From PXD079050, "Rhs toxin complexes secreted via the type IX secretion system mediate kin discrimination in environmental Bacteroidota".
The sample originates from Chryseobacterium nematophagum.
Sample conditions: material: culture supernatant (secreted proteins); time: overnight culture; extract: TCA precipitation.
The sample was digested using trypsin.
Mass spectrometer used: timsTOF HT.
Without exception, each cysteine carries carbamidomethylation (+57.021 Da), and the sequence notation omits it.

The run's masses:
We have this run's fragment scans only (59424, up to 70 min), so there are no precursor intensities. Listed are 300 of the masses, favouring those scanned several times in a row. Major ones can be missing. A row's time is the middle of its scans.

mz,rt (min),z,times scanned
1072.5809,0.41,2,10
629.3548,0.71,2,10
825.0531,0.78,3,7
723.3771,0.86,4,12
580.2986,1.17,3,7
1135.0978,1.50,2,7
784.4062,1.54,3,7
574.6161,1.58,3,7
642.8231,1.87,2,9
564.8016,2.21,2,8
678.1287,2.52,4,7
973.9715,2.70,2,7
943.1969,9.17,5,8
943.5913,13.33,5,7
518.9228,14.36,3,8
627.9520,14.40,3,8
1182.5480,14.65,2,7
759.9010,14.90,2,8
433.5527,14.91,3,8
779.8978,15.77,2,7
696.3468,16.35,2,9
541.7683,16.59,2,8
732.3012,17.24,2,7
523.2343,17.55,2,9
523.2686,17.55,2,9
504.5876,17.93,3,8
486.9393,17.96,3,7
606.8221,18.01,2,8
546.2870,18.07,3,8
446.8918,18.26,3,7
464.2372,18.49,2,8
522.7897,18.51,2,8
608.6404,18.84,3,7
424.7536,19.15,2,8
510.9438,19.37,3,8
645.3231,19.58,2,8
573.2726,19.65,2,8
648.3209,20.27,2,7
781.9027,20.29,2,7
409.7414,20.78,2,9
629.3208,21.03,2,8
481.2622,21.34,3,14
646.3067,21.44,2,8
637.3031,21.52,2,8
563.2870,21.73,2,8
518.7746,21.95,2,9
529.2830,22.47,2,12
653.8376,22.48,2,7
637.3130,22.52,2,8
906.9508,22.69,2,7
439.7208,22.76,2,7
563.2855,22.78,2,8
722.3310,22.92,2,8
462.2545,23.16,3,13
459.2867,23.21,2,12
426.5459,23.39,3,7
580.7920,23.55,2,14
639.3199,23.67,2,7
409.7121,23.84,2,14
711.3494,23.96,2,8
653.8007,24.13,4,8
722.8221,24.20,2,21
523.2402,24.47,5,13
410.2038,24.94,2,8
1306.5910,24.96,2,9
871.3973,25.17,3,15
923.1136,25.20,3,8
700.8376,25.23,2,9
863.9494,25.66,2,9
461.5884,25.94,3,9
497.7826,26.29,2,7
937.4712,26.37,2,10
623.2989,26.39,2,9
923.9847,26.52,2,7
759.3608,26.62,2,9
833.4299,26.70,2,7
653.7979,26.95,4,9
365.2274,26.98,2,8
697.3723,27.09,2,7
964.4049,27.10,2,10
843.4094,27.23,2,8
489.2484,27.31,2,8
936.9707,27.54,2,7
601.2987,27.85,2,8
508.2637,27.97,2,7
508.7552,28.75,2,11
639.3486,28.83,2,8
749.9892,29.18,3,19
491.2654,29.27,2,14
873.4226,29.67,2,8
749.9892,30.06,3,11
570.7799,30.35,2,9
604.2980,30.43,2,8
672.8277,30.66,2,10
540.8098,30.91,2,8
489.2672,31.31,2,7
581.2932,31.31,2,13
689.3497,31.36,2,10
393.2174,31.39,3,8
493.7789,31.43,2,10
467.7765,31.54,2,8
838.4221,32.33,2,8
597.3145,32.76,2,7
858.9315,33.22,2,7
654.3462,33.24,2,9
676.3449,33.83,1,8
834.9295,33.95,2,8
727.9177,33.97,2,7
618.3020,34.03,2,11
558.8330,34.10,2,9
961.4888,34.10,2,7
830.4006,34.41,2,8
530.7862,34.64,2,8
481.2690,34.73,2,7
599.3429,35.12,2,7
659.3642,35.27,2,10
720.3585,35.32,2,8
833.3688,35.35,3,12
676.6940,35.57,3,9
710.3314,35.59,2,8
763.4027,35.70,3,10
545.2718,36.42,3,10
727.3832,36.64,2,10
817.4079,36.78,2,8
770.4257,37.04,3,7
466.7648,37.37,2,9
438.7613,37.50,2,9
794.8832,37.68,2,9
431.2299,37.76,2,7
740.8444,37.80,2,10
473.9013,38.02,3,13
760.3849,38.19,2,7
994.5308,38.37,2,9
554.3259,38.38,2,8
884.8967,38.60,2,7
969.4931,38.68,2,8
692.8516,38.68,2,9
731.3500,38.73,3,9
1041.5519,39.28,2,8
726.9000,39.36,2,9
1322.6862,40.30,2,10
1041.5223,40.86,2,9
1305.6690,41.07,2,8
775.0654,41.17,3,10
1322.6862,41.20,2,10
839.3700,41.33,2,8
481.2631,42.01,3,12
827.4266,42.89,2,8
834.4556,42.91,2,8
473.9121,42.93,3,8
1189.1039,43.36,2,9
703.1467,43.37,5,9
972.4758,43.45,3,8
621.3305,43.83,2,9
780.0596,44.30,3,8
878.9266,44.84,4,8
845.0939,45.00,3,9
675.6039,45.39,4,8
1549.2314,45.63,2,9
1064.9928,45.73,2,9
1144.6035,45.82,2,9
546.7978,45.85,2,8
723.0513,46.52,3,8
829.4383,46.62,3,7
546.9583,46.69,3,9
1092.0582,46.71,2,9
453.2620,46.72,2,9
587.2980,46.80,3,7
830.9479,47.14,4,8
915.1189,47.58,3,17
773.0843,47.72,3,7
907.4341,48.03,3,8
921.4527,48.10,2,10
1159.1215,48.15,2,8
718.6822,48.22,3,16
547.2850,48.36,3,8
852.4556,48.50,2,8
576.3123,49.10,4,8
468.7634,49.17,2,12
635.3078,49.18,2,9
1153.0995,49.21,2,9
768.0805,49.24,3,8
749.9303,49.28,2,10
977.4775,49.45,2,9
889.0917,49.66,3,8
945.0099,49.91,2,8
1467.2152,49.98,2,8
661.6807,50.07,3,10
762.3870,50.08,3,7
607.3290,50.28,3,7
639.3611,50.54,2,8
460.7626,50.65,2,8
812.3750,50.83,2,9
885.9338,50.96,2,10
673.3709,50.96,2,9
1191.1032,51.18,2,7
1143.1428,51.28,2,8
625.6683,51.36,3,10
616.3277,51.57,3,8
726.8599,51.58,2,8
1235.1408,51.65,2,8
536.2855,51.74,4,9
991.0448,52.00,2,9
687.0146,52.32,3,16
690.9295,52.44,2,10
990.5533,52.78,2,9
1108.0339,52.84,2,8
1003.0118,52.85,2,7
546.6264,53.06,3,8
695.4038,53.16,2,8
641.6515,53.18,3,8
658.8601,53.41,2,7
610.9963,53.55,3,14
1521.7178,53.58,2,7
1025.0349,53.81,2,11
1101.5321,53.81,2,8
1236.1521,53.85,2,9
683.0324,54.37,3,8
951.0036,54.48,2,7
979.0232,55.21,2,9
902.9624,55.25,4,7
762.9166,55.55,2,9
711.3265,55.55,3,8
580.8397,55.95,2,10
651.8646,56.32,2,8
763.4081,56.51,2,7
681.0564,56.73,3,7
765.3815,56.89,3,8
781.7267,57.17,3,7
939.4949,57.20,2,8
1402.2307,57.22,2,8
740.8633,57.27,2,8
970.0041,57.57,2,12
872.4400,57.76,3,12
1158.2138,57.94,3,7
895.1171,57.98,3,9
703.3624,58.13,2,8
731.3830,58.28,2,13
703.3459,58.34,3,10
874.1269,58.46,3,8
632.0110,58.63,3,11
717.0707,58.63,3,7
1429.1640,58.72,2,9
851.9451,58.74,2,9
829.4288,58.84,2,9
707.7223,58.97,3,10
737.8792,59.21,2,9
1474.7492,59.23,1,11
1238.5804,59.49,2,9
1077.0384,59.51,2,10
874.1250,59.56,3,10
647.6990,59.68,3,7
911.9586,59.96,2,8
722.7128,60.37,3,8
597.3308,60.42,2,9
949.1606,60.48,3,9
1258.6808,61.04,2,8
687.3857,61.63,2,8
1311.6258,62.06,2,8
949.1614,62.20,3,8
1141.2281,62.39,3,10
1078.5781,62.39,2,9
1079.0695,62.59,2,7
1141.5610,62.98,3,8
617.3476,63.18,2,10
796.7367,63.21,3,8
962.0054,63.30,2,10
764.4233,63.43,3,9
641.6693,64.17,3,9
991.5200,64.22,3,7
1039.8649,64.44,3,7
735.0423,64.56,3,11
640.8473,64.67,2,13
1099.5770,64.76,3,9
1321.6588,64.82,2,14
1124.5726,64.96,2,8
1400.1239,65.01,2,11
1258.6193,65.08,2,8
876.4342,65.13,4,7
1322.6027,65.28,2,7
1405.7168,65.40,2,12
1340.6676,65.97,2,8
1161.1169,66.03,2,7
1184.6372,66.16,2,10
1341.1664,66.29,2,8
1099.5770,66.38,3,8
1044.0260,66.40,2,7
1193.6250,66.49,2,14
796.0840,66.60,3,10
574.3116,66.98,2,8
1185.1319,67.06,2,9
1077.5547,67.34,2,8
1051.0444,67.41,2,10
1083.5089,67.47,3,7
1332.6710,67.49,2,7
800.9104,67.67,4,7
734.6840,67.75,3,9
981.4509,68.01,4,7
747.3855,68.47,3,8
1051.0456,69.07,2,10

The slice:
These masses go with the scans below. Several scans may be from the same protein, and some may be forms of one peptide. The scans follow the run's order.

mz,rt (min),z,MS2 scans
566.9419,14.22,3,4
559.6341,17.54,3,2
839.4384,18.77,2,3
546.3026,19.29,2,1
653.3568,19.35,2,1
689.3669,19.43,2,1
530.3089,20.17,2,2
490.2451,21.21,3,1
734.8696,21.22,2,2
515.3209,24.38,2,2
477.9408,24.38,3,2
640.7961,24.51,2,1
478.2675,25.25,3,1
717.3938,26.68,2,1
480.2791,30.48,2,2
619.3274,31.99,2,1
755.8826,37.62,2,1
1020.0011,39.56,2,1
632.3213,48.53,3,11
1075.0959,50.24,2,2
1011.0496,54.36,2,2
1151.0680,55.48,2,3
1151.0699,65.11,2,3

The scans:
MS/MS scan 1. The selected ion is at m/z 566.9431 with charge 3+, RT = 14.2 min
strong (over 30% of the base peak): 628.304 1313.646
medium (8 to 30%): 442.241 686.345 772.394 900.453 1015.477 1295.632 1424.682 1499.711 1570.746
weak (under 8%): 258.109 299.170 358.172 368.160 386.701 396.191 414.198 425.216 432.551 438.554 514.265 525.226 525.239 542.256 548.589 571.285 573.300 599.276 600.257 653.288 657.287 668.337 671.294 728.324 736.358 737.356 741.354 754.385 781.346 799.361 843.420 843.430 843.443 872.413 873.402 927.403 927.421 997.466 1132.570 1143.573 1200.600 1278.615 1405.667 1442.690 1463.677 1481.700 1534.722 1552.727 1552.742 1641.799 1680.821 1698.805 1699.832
Candidates: no peptide assigned

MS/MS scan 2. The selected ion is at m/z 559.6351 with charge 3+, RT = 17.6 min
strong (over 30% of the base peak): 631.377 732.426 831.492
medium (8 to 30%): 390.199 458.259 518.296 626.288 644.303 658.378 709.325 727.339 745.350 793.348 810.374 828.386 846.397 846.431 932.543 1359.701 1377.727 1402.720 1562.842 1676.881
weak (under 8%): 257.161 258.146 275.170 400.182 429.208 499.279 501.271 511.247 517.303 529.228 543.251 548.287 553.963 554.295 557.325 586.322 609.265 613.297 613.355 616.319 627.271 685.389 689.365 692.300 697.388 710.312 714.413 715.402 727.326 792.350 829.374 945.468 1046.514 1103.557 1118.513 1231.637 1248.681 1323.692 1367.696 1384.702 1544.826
Candidates: {"NGKENTTTVTLKDQK": "99%"}
Matched peaks:
y2-H2O: 257.16
y2-NH3: 258.15
y2: 275.17
y3: 390.20
b4: 429.21
y8-NH3++: 458.26
y4-NH3: 501.27
y9++: 517.30
y4: 518.30
b5: 543.25
p-NH3+++: 553.96
p-NH3+++ M+1: 554.30
b6-H2O: 626.29
b6-NH3: 627.27
y5: 631.38
b6: 644.30
y12++: 689.37
y6-H2O: 714.41
y6-NH3: 715.40
b7-H2O: 727.34
y6: 732.43
b7: 745.35
b8-H2O: 828.39
b8-NH3: 829.37
y7: 831.49
b8: 846.40
y8: 932.54
b9: 945.47
b10: 1046.51
y11: 1248.68
y12-H2O: 1359.70
y12: 1377.73
b13-H2O: 1384.70
b13: 1402.72
y14-H2O: 1544.83
y14: 1562.84
p: 1676.88

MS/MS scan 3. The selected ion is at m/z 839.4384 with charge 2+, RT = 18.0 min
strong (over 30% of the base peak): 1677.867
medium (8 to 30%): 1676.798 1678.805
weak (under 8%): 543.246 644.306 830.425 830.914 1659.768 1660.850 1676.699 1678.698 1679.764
Candidates: {"NGKENTTTVTLKDQ(+0.98)K": "35%", "NGKENTTTVTLKDQK via the M+1 peak": "10%"}
A deamidated peptide is hard to tell from a heavier isotope of the unmodified one.
Matched peaks, taking the likeliest candidate:
b5: 543.25
b6: 644.31
p-H2O++: 830.43
p-NH3++: 830.91
p: 1677.87

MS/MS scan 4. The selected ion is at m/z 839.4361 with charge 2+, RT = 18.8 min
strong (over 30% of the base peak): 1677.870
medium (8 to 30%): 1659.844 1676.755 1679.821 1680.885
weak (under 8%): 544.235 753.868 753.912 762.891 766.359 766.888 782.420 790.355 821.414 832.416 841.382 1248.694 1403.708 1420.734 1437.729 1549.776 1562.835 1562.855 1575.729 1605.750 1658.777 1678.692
Candidates: {"N(+0.98)GKENTTTVTLKDQK": "40%", "NGKEN(+0.98)TTTVTLKDQK": "10%"}
Same sequence; the site is what is uncertain.
Matched peaks, taking the likeliest candidate:
b5: 544.24
y11: 1248.69
b13: 1403.71
y14: 1562.84
p: 1677.87

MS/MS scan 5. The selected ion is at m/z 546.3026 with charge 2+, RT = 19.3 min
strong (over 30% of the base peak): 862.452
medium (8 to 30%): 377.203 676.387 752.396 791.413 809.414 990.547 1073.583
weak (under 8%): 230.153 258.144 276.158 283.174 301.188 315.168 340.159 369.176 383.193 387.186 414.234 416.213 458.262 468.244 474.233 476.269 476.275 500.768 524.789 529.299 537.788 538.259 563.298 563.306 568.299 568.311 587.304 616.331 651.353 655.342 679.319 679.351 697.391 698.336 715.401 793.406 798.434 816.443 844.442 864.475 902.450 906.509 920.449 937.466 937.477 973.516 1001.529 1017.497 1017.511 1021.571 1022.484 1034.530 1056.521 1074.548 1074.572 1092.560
Candidates: {"TKADLSVTEK": "99%"}
Matched peaks:
b2: 230.15
y2-H2O: 258.14
y2: 276.16
b3-H2O: 283.17
b3: 301.19
int(KAD): 315.17
y3: 377.20
int(ADLS): 387.19
b4: 416.21
y4-H2O: 458.26
y4: 476.27
b5: 529.30
p-NH3++: 537.79
y5: 563.31
b6: 616.33
y6: 676.39
b7-H2O: 697.39
b7: 715.40
y7: 791.41
b8-H2O: 798.43
b8: 816.44
y8-H2O: 844.44
y8: 862.45
y9-NH3: 973.52
y9: 990.55

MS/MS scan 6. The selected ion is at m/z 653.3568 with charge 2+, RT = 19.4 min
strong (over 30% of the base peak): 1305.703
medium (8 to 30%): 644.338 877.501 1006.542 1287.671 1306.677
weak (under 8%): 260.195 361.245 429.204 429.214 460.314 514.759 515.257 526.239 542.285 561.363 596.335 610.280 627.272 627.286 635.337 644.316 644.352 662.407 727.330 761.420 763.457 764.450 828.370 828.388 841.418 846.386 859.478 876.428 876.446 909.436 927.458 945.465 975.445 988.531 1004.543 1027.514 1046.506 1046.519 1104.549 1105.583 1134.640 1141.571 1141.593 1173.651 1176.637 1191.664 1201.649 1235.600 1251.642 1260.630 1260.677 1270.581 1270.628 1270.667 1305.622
Relative to scan 2, the neutral mass is about 371.18 Da lighter. The peaks in common include scan 2's b4, b8, b9 and b10. Moved by the same mass: scan 2's y5 to 260.20 (y2 here), y6 to 361.25 (y3 here), y7 to 460.31 (y4 here), y8 to 561.36 (y5 here), y11 to 877.50 (y8 here).
Candidates: {"NGKENTTTVTLK": "99%"}
Matched peaks:
y2: 260.20
y3: 361.25
b4: 429.21
y4: 460.31
b10-H2O++: 514.76
b10-H2O++ M+1: 515.26
y5: 561.36
y11++: 596.34
b6-NH3: 627.27
p-H2O++: 644.35
y6: 662.41
b7-H2O: 727.33
y7: 763.46
b8-H2O: 828.39
b8: 846.39
y8-H2O: 859.48
y8: 877.50
b9-H2O: 927.46
b9: 945.47
y9-H2O: 988.53
y9: 1006.54
b10: 1046.51
y10: 1134.64
b11-H2O: 1141.59
y11-H2O: 1173.65
y11: 1191.66
p: 1305.70

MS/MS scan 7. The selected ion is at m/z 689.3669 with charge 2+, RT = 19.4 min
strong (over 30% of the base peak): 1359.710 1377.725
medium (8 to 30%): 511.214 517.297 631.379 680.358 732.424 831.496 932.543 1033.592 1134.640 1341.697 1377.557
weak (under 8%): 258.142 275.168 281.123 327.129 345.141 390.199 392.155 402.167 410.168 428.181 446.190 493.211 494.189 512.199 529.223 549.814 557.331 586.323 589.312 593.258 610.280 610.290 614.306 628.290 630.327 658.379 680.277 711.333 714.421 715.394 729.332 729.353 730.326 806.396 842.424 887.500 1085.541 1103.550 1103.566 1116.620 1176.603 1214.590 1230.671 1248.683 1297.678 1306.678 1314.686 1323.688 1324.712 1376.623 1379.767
Against scan 2, this peptide measures about 299.16 Da lighter. The peaks in common include scan 2's y2, y3, y5, y6, y7, y8, y9++ and y11. Moved by the same mass: scan 2's b6 to 345.14 (b3 here), b7 to 446.19 (b4 here).
Candidates: {"ENTTTVTLKDQK": "99%"}
Matched peaks:
y2: 275.17
b3-H2O: 327.13
b3: 345.14
y3: 390.20
b4-H2O: 428.18
b4: 446.19
y9++: 517.30
b5-H2O: 529.22
b6-H2O: 628.29
y5: 631.38
p-H2O++: 680.36
y6-H2O: 714.42
y6-NH3: 715.39
b7-NH3: 730.33
y6: 732.42
y7: 831.50
b8-H2O: 842.42
y8: 932.54
y9: 1033.59
b10-H2O: 1085.54
y10-H2O: 1116.62
y10: 1134.64
b11-NH3: 1214.59
y11-H2O: 1230.67
y11: 1248.68
p: 1377.73

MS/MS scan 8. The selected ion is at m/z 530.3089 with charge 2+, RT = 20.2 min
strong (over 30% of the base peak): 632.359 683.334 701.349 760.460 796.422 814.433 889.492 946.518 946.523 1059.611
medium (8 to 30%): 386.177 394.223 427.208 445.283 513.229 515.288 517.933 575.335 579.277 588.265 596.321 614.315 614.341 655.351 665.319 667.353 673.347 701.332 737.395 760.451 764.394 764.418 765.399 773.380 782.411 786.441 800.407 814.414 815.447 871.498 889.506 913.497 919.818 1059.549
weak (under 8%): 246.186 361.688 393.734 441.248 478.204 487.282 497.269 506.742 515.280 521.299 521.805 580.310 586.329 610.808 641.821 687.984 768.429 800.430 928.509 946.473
Candidates: {"IGEKGESIVK": "99%"}
Matched peaks:
y2: 246.19
p-H2O++: 521.30
p-H2O++ M+1: 521.81
y5: 575.34
b6: 614.32
y6-H2O: 614.34
y6: 632.36
b7-H2O: 683.33
b7: 701.35
y7: 760.46
a8: 786.44
b8-H2O: 796.42
b8: 814.43
y8-H2O: 871.50
y8: 889.51
b9: 913.50
y9-H2O: 928.51
y9: 946.52
p: 1059.61

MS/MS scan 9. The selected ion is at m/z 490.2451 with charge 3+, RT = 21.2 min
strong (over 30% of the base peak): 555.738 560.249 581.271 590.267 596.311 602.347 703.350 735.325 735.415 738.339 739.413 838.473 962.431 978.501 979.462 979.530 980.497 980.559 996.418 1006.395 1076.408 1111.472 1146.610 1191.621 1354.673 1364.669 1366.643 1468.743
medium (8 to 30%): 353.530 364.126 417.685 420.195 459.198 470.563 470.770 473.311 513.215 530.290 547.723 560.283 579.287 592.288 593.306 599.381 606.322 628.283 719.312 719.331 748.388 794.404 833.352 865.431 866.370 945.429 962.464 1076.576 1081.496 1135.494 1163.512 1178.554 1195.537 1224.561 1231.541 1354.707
Candidates: {"NYDHTVHENLVK": "99%"}
Matched peaks:
y4: 473.31
y9-NH3++: 530.29
b9++: 555.74
y10++: 596.31
y5: 602.35
y6: 739.41
y7: 838.47
b8: 996.42
y9: 1076.58
y10: 1191.62
y11: 1354.67

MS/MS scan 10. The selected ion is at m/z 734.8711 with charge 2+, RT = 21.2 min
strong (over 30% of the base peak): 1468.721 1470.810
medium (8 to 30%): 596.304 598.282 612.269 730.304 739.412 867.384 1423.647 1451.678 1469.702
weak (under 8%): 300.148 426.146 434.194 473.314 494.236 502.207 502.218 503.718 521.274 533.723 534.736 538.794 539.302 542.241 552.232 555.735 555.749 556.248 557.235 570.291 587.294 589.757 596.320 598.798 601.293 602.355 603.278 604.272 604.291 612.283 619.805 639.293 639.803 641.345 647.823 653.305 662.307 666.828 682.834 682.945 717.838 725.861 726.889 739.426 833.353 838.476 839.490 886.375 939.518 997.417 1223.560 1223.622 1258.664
Same neutral mass as scan 9, in a different charge state and at about the same time. Recurring here: scan 9's b9++, y4, y5, y6, y7 and y10++.
Candidates: {"NYDHTVHENLVK": "99%"}
Matched peaks:
b7++: 434.19
y4: 473.31
int(HENL): 494.24
y9++: 538.79
b9++: 555.74
y10-H2O++: 587.29
y10++: 596.30
y5: 602.36
b10-H2O++: 603.28
b10++: 612.27
b11-NH3++: 653.31
p-H2O++: 725.86
b6: 730.30
y6: 739.41
y7: 838.48
b7: 867.38
y8: 939.52
b10: 1223.56
p: 1468.72

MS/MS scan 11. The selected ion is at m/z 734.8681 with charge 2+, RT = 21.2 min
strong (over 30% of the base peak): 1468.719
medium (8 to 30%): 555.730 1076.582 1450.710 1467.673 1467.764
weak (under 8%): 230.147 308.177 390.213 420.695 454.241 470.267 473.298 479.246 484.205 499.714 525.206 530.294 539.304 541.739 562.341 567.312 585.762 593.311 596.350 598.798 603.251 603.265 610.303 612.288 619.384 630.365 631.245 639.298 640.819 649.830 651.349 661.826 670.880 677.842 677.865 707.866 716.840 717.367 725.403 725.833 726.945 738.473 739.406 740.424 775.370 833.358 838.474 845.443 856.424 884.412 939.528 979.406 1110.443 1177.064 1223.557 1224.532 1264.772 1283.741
Same precursor as scan 10 and at about the same time. The peaks in common include that scan's b9++, b10, y6, y7 and y8.
Candidates: {"NYDHTVHENLVK": "99%"}
Matched peaks:
y8++: 470.27
b9++: 555.73
a5: 603.25
b10-H2O++: 603.27
b10++: 612.29
b5: 631.25
y11++: 677.84
y6: 739.41
y7: 838.47
y8: 939.53
b8-NH3: 979.41
y9: 1076.58
b9: 1110.44
b10: 1223.56
p: 1468.72

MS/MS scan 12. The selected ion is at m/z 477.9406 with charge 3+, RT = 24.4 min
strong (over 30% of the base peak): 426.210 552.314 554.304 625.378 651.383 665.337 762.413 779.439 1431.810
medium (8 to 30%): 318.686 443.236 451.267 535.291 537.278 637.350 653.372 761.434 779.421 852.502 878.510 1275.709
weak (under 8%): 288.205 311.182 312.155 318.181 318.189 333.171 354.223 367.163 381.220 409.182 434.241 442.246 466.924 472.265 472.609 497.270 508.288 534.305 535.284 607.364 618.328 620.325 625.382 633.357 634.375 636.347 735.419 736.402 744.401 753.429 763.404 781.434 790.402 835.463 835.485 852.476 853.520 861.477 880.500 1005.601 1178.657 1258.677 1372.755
Candidates: {"RPGDKVQVTYLR": "99%"}
Matched peaks:
y2: 288.21
b3: 311.18
b6-H2O++: 318.19
y6-H2O++: 381.22
b4-NH3: 409.18
b4: 426.21
y3-NH3: 434.24
y3: 451.27
p-NH3+++: 472.27
int(PGDKV): 497.27
y4-H2O: 534.31
y4-NH3: 535.28
b5-NH3: 537.28
y4: 552.31
b5: 554.30
a6: 625.38
b6-NH3: 636.35
y5: 651.38
b6: 653.37
y6-H2O: 761.43
y6-NH3: 762.41
y6: 779.44
b7: 781.43
a8: 852.50
y7-NH3: 861.48
y7: 878.51
b8: 880.50
y10: 1178.66
y11-NH3: 1258.68
y11: 1275.71
p: 1431.81

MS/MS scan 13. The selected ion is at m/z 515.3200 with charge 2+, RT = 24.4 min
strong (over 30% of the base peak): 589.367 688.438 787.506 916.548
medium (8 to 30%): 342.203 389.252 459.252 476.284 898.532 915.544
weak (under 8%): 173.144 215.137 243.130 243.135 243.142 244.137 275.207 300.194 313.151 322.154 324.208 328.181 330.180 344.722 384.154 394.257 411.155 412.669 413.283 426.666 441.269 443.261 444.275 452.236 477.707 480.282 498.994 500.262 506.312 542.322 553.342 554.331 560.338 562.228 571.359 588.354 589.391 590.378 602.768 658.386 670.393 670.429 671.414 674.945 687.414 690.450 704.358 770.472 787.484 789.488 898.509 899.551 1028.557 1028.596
Candidates: {"LEVVLSNKK": "99%"}
Matched peaks:
a2: 215.14
b2: 243.14
y2: 275.21
int(VLS): 300.19
int(SNK): 330.18
b3: 342.20
y6++: 344.72
y3: 389.25
y7++: 394.26
b4: 441.27
int(LSNK): 443.26
y4-NH3: 459.25
y4: 476.28
p-H2O++: 506.31
y5-H2O: 571.36
y5: 589.37
y6-H2O: 670.43
y6-NH3: 671.41
y6: 688.44
y7-NH3: 770.47
y7: 787.51
y8-H2O: 898.53
y8: 916.55

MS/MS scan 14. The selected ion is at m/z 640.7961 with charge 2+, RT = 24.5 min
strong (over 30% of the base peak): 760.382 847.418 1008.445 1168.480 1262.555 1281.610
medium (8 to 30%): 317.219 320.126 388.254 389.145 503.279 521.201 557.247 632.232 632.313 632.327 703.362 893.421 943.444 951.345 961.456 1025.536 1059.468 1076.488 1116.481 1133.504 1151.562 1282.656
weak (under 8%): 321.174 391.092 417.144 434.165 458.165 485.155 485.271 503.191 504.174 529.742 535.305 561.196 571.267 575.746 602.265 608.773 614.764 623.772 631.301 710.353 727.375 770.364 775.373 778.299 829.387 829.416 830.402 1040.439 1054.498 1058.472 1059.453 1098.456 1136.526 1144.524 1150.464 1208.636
Candidates: {"FGDNSGAEDAGLK": "99%"}
Matched peaks:
y3: 317.22
b3: 320.13
y4: 388.25
b4-NH3: 417.14
b4: 434.17
y5-H2O: 485.27
b5-H2O: 503.19
y5: 503.28
b5-NH3: 504.17
b5: 521.20
y11-H2O++: 529.74
b6-NH3: 561.20
b7-NH3: 632.23
y6: 632.33
y7: 703.36
y8: 760.38
b8: 778.30
y9-H2O: 829.42
y9-NH3: 830.40
y9: 847.42
y10-H2O: 943.44
y10: 961.46
y11-H2O: 1058.47
y11-NH3: 1059.45
y11: 1076.49
b12-H2O: 1116.48
y12: 1133.50

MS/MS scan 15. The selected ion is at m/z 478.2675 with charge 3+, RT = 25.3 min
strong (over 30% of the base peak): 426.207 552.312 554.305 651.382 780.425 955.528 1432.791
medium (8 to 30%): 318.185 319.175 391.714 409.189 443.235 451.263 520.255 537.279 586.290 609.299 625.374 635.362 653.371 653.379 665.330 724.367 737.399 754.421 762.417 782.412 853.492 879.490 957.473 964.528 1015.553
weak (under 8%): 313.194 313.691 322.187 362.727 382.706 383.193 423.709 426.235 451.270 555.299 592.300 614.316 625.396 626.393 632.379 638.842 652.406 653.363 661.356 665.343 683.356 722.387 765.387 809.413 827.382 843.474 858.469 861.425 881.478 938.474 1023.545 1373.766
Compared with scan 12, the neutral mass is about 0.98 Da heavier. The peaks in common include that scan's b4, b5, b6, y3, y4 and y5. Moved by the same mass: scan 12's b7 to 782.41, b8 to 881.48, y6 to 780.43, y7 to 879.49.
Candidates: {"RPGDKVQ(+0.98)VTYLR": "99%"}
Matched peaks:
b6-H2O++: 318.19
b7-H2O++: 382.71
b7-NH3++: 383.19
b7++: 391.71
b4-NH3: 409.19
b4: 426.21
y11+++: 426.24
y3: 451.27
b5-NH3: 537.28
y4: 552.31
b5: 554.31
a6: 625.37
b6-H2O: 635.36
y11++: 638.84
y5: 651.38
b6: 653.37
a7: 754.42
y6-H2O: 762.42
b7-NH3: 765.39
y6: 780.43
b7: 782.41
a8: 853.49
y7: 879.49
b8: 881.48
b9-H2O: 964.53
p: 1432.79

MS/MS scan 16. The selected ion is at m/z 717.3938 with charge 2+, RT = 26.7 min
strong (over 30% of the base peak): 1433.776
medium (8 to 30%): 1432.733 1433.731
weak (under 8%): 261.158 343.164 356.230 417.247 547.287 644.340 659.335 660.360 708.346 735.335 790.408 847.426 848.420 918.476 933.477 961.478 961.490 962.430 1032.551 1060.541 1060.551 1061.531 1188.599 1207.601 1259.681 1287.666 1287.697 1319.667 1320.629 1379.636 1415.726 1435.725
Candidates: {"ILDRYQ(+0.98)GNVQVK": "85%"}
Matched peaks:
y3-H2O: 356.23
b11++: 644.34
b6: 790.41
b7: 847.43
a8: 933.48
b8: 961.48
a9: 1032.55
b9: 1060.54
b10: 1188.60
y10: 1207.60
a11: 1259.68
b11: 1287.67
p: 1433.78

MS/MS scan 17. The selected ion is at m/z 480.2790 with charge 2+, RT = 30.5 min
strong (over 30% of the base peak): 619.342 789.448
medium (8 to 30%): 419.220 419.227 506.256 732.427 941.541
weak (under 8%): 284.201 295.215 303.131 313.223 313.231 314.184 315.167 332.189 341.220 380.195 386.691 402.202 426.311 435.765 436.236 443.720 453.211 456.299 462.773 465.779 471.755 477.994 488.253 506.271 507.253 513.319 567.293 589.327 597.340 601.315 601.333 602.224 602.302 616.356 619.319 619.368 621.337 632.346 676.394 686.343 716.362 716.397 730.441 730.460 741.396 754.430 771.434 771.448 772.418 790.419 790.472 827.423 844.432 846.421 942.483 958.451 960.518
Candidates: {"GIGILSSQGK": "99%"}
Matched peaks:
int(SSQ): 303.13
a4: 313.22
y3-H2O: 314.18
y3-NH3: 315.17
y3: 332.19
b4: 341.22
y4-NH3: 402.20
y4: 419.23
y5-H2O: 488.25
y5: 506.26
y6-H2O: 601.33
y6: 619.34
y7: 732.43
y8-H2O: 771.43
y8-NH3: 772.42
y8: 789.45

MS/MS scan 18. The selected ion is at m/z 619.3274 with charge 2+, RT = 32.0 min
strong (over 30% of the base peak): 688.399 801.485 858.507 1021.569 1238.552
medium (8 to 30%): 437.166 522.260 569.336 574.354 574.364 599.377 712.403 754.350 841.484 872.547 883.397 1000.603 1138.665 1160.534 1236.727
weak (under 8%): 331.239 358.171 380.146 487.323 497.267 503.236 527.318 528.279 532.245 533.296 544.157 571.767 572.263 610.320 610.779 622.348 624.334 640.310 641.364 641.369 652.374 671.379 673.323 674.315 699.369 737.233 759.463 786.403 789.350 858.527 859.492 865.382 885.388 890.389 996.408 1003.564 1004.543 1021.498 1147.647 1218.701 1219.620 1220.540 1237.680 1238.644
Candidates: {"TDYGLNSGVIAK": "99%"}
Matched peaks:
y3: 331.24
int(NSGV): 358.17
b3: 380.15
b4: 437.17
y5: 487.32
b5-H2O: 532.25
y6: 574.35
p-H2O++: 610.32
y7-NH3: 671.38
y7: 688.40
y8: 801.49
y9-NH3: 841.48
y9: 858.51
b9-NH3: 890.39
y10-H2O: 1003.56
y10-NH3: 1004.54
y10: 1021.57

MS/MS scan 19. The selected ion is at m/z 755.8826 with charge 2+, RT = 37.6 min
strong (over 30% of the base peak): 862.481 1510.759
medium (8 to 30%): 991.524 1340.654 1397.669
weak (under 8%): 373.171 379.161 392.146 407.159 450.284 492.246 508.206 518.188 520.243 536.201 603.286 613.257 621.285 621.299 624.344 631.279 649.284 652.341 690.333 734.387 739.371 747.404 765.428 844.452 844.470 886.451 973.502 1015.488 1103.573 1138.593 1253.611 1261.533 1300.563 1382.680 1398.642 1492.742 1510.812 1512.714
Candidates: {"IGSDFEPLSDRFK": "99%"}
Matched peaks:
b4: 373.17
int(DFE): 392.15
int(GSDF): 407.16
y3: 450.28
a5: 492.25
b5: 520.24
b6-H2O: 631.28
b6: 649.28
y5: 652.34
y12-H2O++: 690.33
y6: 765.43
y7-H2O: 844.47
y7: 862.48
y8: 991.52
y9: 1138.59
y10: 1253.61
y11: 1340.65
y12: 1397.67
p: 1510.76

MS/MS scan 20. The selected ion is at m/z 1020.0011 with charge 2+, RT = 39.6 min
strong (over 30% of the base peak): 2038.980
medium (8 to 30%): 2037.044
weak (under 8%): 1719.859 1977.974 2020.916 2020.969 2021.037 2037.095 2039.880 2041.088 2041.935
Candidates: {"FGDNSGAEDAGLKMGDIITK": "60%"}
Matched peaks:
y17: 1719.86
p: 2038.98

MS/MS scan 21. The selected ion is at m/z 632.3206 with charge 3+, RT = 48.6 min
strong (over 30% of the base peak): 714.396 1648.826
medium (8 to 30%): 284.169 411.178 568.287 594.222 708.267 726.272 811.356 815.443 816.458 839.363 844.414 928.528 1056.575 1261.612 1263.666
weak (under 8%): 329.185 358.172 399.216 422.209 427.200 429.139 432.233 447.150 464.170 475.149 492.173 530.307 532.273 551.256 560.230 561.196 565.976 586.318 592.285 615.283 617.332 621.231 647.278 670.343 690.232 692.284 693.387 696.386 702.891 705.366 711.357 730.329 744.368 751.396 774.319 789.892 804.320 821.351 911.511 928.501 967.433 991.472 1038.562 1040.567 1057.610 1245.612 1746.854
Candidates: {"FNDDFSLQLTPSFVHK": "99%"}
Matched peaks:
y2: 284.17
int(SLQ): 329.19
y7-H2O++: 399.22
b4-NH3: 475.15
b4: 492.17
y4: 530.31
int(PSFVH): 568.29
y5: 617.33
b5-H2O: 621.23
y12-H2O++: 693.39
y6-H2O: 696.39
b6-H2O: 708.27
y6: 714.40
b6: 726.27
y13-NH3++: 751.40
y7: 815.44
b7-H2O: 821.35
b7: 839.36
y8-NH3: 911.51
y8: 928.53
b8: 967.43
y9-H2O: 1038.56
y9: 1056.58

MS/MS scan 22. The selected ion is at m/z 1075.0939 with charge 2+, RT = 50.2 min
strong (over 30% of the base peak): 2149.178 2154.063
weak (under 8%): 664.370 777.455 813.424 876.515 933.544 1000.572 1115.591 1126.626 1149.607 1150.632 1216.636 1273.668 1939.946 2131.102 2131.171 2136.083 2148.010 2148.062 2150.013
Candidates: {"KSYIATLVGTDPNTDISLLK": "90%"}
Matched peaks:
b6: 664.37
b7: 777.46
b8: 876.52
b9: 933.54
y9: 1000.57
y10: 1115.59
b11: 1149.61
y11: 1216.64
y12: 1273.67
p: 2149.18

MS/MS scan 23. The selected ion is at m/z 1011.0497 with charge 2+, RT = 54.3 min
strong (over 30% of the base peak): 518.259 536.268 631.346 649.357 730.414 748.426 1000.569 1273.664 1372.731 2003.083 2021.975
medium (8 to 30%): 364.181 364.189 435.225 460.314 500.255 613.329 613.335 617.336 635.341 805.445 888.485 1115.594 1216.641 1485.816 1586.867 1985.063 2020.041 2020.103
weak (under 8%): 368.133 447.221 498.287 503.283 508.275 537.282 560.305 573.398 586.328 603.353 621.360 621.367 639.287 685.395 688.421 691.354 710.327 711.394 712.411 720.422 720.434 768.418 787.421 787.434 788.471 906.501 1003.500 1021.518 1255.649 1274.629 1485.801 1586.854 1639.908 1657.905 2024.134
Relative to scan 22, the neutral mass is about 128.09 Da lighter. The peaks in common include that scan's y9, y10, y11 and y12. Shifted by that mass: scan 22's b6 to 536.27 (b5 here), b7 to 649.36 (b6 here), b8 to 748.43 (b7 here), b9 to 805.45 (b8 here), b11 to 1021.52 (b10 here).
Candidates: {"SYIATLVGTDPNTDISLLK": "99%"}
Matched peaks:
b3: 364.19
b4: 435.23
y4: 460.31
a5: 508.28
b5-H2O: 518.26
b5: 536.27
y5: 573.40
a6: 621.36
b6-H2O: 631.35
b6: 649.36
y6: 688.42
a7: 720.43
b7-H2O: 730.41
b7: 748.43
b8-H2O: 787.43
b8: 805.45
b9-H2O: 888.49
b9: 906.50
y9: 1000.57
b10-H2O: 1003.50
b10: 1021.52
y10: 1115.59
y11: 1216.64
y12-H2O: 1255.65
y12: 1273.66
y13: 1372.73
y14: 1485.82
y15: 1586.87
y16-H2O: 1639.91
y16: 1657.91

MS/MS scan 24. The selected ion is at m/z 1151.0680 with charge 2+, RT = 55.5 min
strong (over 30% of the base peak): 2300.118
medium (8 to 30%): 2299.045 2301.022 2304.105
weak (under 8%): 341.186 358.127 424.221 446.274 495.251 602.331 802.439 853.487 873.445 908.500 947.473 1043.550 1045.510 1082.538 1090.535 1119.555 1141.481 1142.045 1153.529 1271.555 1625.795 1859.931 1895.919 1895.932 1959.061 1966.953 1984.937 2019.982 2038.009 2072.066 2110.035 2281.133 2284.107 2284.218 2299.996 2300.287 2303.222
Candidates: {"GFLGVQSLDLSDEMQVSAYNK": "90%"}
Matched peaks:
y3: 424.22
y4: 495.25
b6: 602.33
b8: 802.44
p-H2O++: 1142.05
y11: 1271.56

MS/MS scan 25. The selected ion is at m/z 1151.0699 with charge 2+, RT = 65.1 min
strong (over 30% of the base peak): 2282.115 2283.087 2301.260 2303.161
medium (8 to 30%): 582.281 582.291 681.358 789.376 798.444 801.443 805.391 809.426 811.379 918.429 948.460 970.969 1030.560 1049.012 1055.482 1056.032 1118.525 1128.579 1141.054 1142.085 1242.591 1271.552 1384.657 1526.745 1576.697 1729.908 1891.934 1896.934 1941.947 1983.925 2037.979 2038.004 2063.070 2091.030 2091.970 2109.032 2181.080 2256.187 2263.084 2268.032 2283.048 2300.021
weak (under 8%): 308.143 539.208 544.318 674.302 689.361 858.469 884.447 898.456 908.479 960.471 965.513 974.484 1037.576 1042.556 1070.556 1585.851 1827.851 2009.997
Candidates: {"GFLGVQSLDLSDEMQVSAYNK": "90%"}
Matched peaks:
y5: 582.29
y6: 681.36
b7: 689.36
y7: 809.43
b10: 1030.56
y19++: 1049.01
y11: 1271.55
y12: 1384.66
y16: 1827.85
y18: 1983.93

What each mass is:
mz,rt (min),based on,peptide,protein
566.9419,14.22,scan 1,unknown,-
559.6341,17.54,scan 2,NGKENTTTVTLKDQK,PDZ domain-containing protein (A0A3M7LEG4)
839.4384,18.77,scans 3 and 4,N(+0.98)GKENTTTVTLKDQK (only a guess),"PDZ domain-containing protein (A0A3M7LEG4), if the peptide is right"
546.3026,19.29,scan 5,TKADLSVTEK,PDZ domain-containing protein (A0A3M7LEG4)
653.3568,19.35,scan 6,NGKENTTTVTLK,PDZ domain-containing protein (A0A3M7LEG4)
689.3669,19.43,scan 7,ENTTTVTLKDQK,PDZ domain-containing protein (A0A3M7LEG4)
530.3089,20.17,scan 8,IGEKGESIVK,GAPS4 PD-(D/E)XK nuclease domain-containing protein (A0A3M7LCG1)
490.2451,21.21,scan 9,NYDHTVHENLVK,GAPS4 PD-(D/E)XK nuclease domain-containing protein (A0A3M7LCG1)
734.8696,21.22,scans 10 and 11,NYDHTVHENLVK,GAPS4 PD-(D/E)XK nuclease domain-containing protein (A0A3M7LCG1)
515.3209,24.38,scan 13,LEVVLSNKK,PDZ domain-containing protein (A0A3M7LEG4)
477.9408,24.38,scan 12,RPGDKVQVTYLR,PDZ domain-containing protein (A0A3M7LEG4)
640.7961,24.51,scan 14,FGDNSGAEDAGLK,PDZ domain-containing protein (A0A3M7LEG4)
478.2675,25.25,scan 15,RPGDKVQ(+0.98)VTYLR,PDZ domain-containing protein (A0A3M7LEG4)
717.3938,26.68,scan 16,ILDRYQ(+0.98)GNVQVK,PDZ domain-containing protein (A0A3M7LEG4)
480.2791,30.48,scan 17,GIGILSSQGK,PDZ domain-containing protein (A0A3M7LEG4)
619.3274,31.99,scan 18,TDYGLNSGVIAK,PDZ domain-containing protein (A0A3M7LEG4)
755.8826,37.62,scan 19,IGSDFEPLSDRFK,PDZ domain-containing protein (A0A3M7LEG4)
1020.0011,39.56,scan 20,FGDNSGAEDAGLKMGDIITK (uncertain),"PDZ domain-containing protein (A0A3M7LEG4), if the peptide is right"
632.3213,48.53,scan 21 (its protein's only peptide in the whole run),FNDDFSLQLTPSFVHK,DUF5777 domain-containing protein (A0A3M7L5N1) (rests on one peptide)
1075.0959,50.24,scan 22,KSYIATLVGTDPNTDISLLK,PDZ domain-containing protein (A0A3M7LEG4)
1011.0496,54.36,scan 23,SYIATLVGTDPNTDISLLK,PDZ domain-containing protein (A0A3M7LEG4)
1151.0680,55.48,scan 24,GFLGVQSLDLSDEMQVSAYNK,PDZ domain-containing protein (A0A3M7LEG4)
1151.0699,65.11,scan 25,GFLGVQSLDLSDEMQVSAYNK,PDZ domain-containing protein (A0A3M7LEG4)

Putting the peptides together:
- Scans 2, 5, 6, 7, 12, 13, 14, 15, 16, 17, 18, 19, 22, 23, 24 and 25: 14 peptides of PDZ domain-containing protein (D1632_03765, A0A3M7LEG4). These scans cover residues 147-174, 221-230, 303-323, 340-352, 379-405, 412-446 and 482-493 of its 509 residues. Scans 3, 4 and 20 may belong here too.
- Scans 8, 9, 10 and 11: 2 peptides of GAPS4 PD-(D/E)XK nuclease domain-containing protein (D1632_05490, A0A3M7LCG1). These scans cover residues 8-17 and 274-285 of its 312 residues.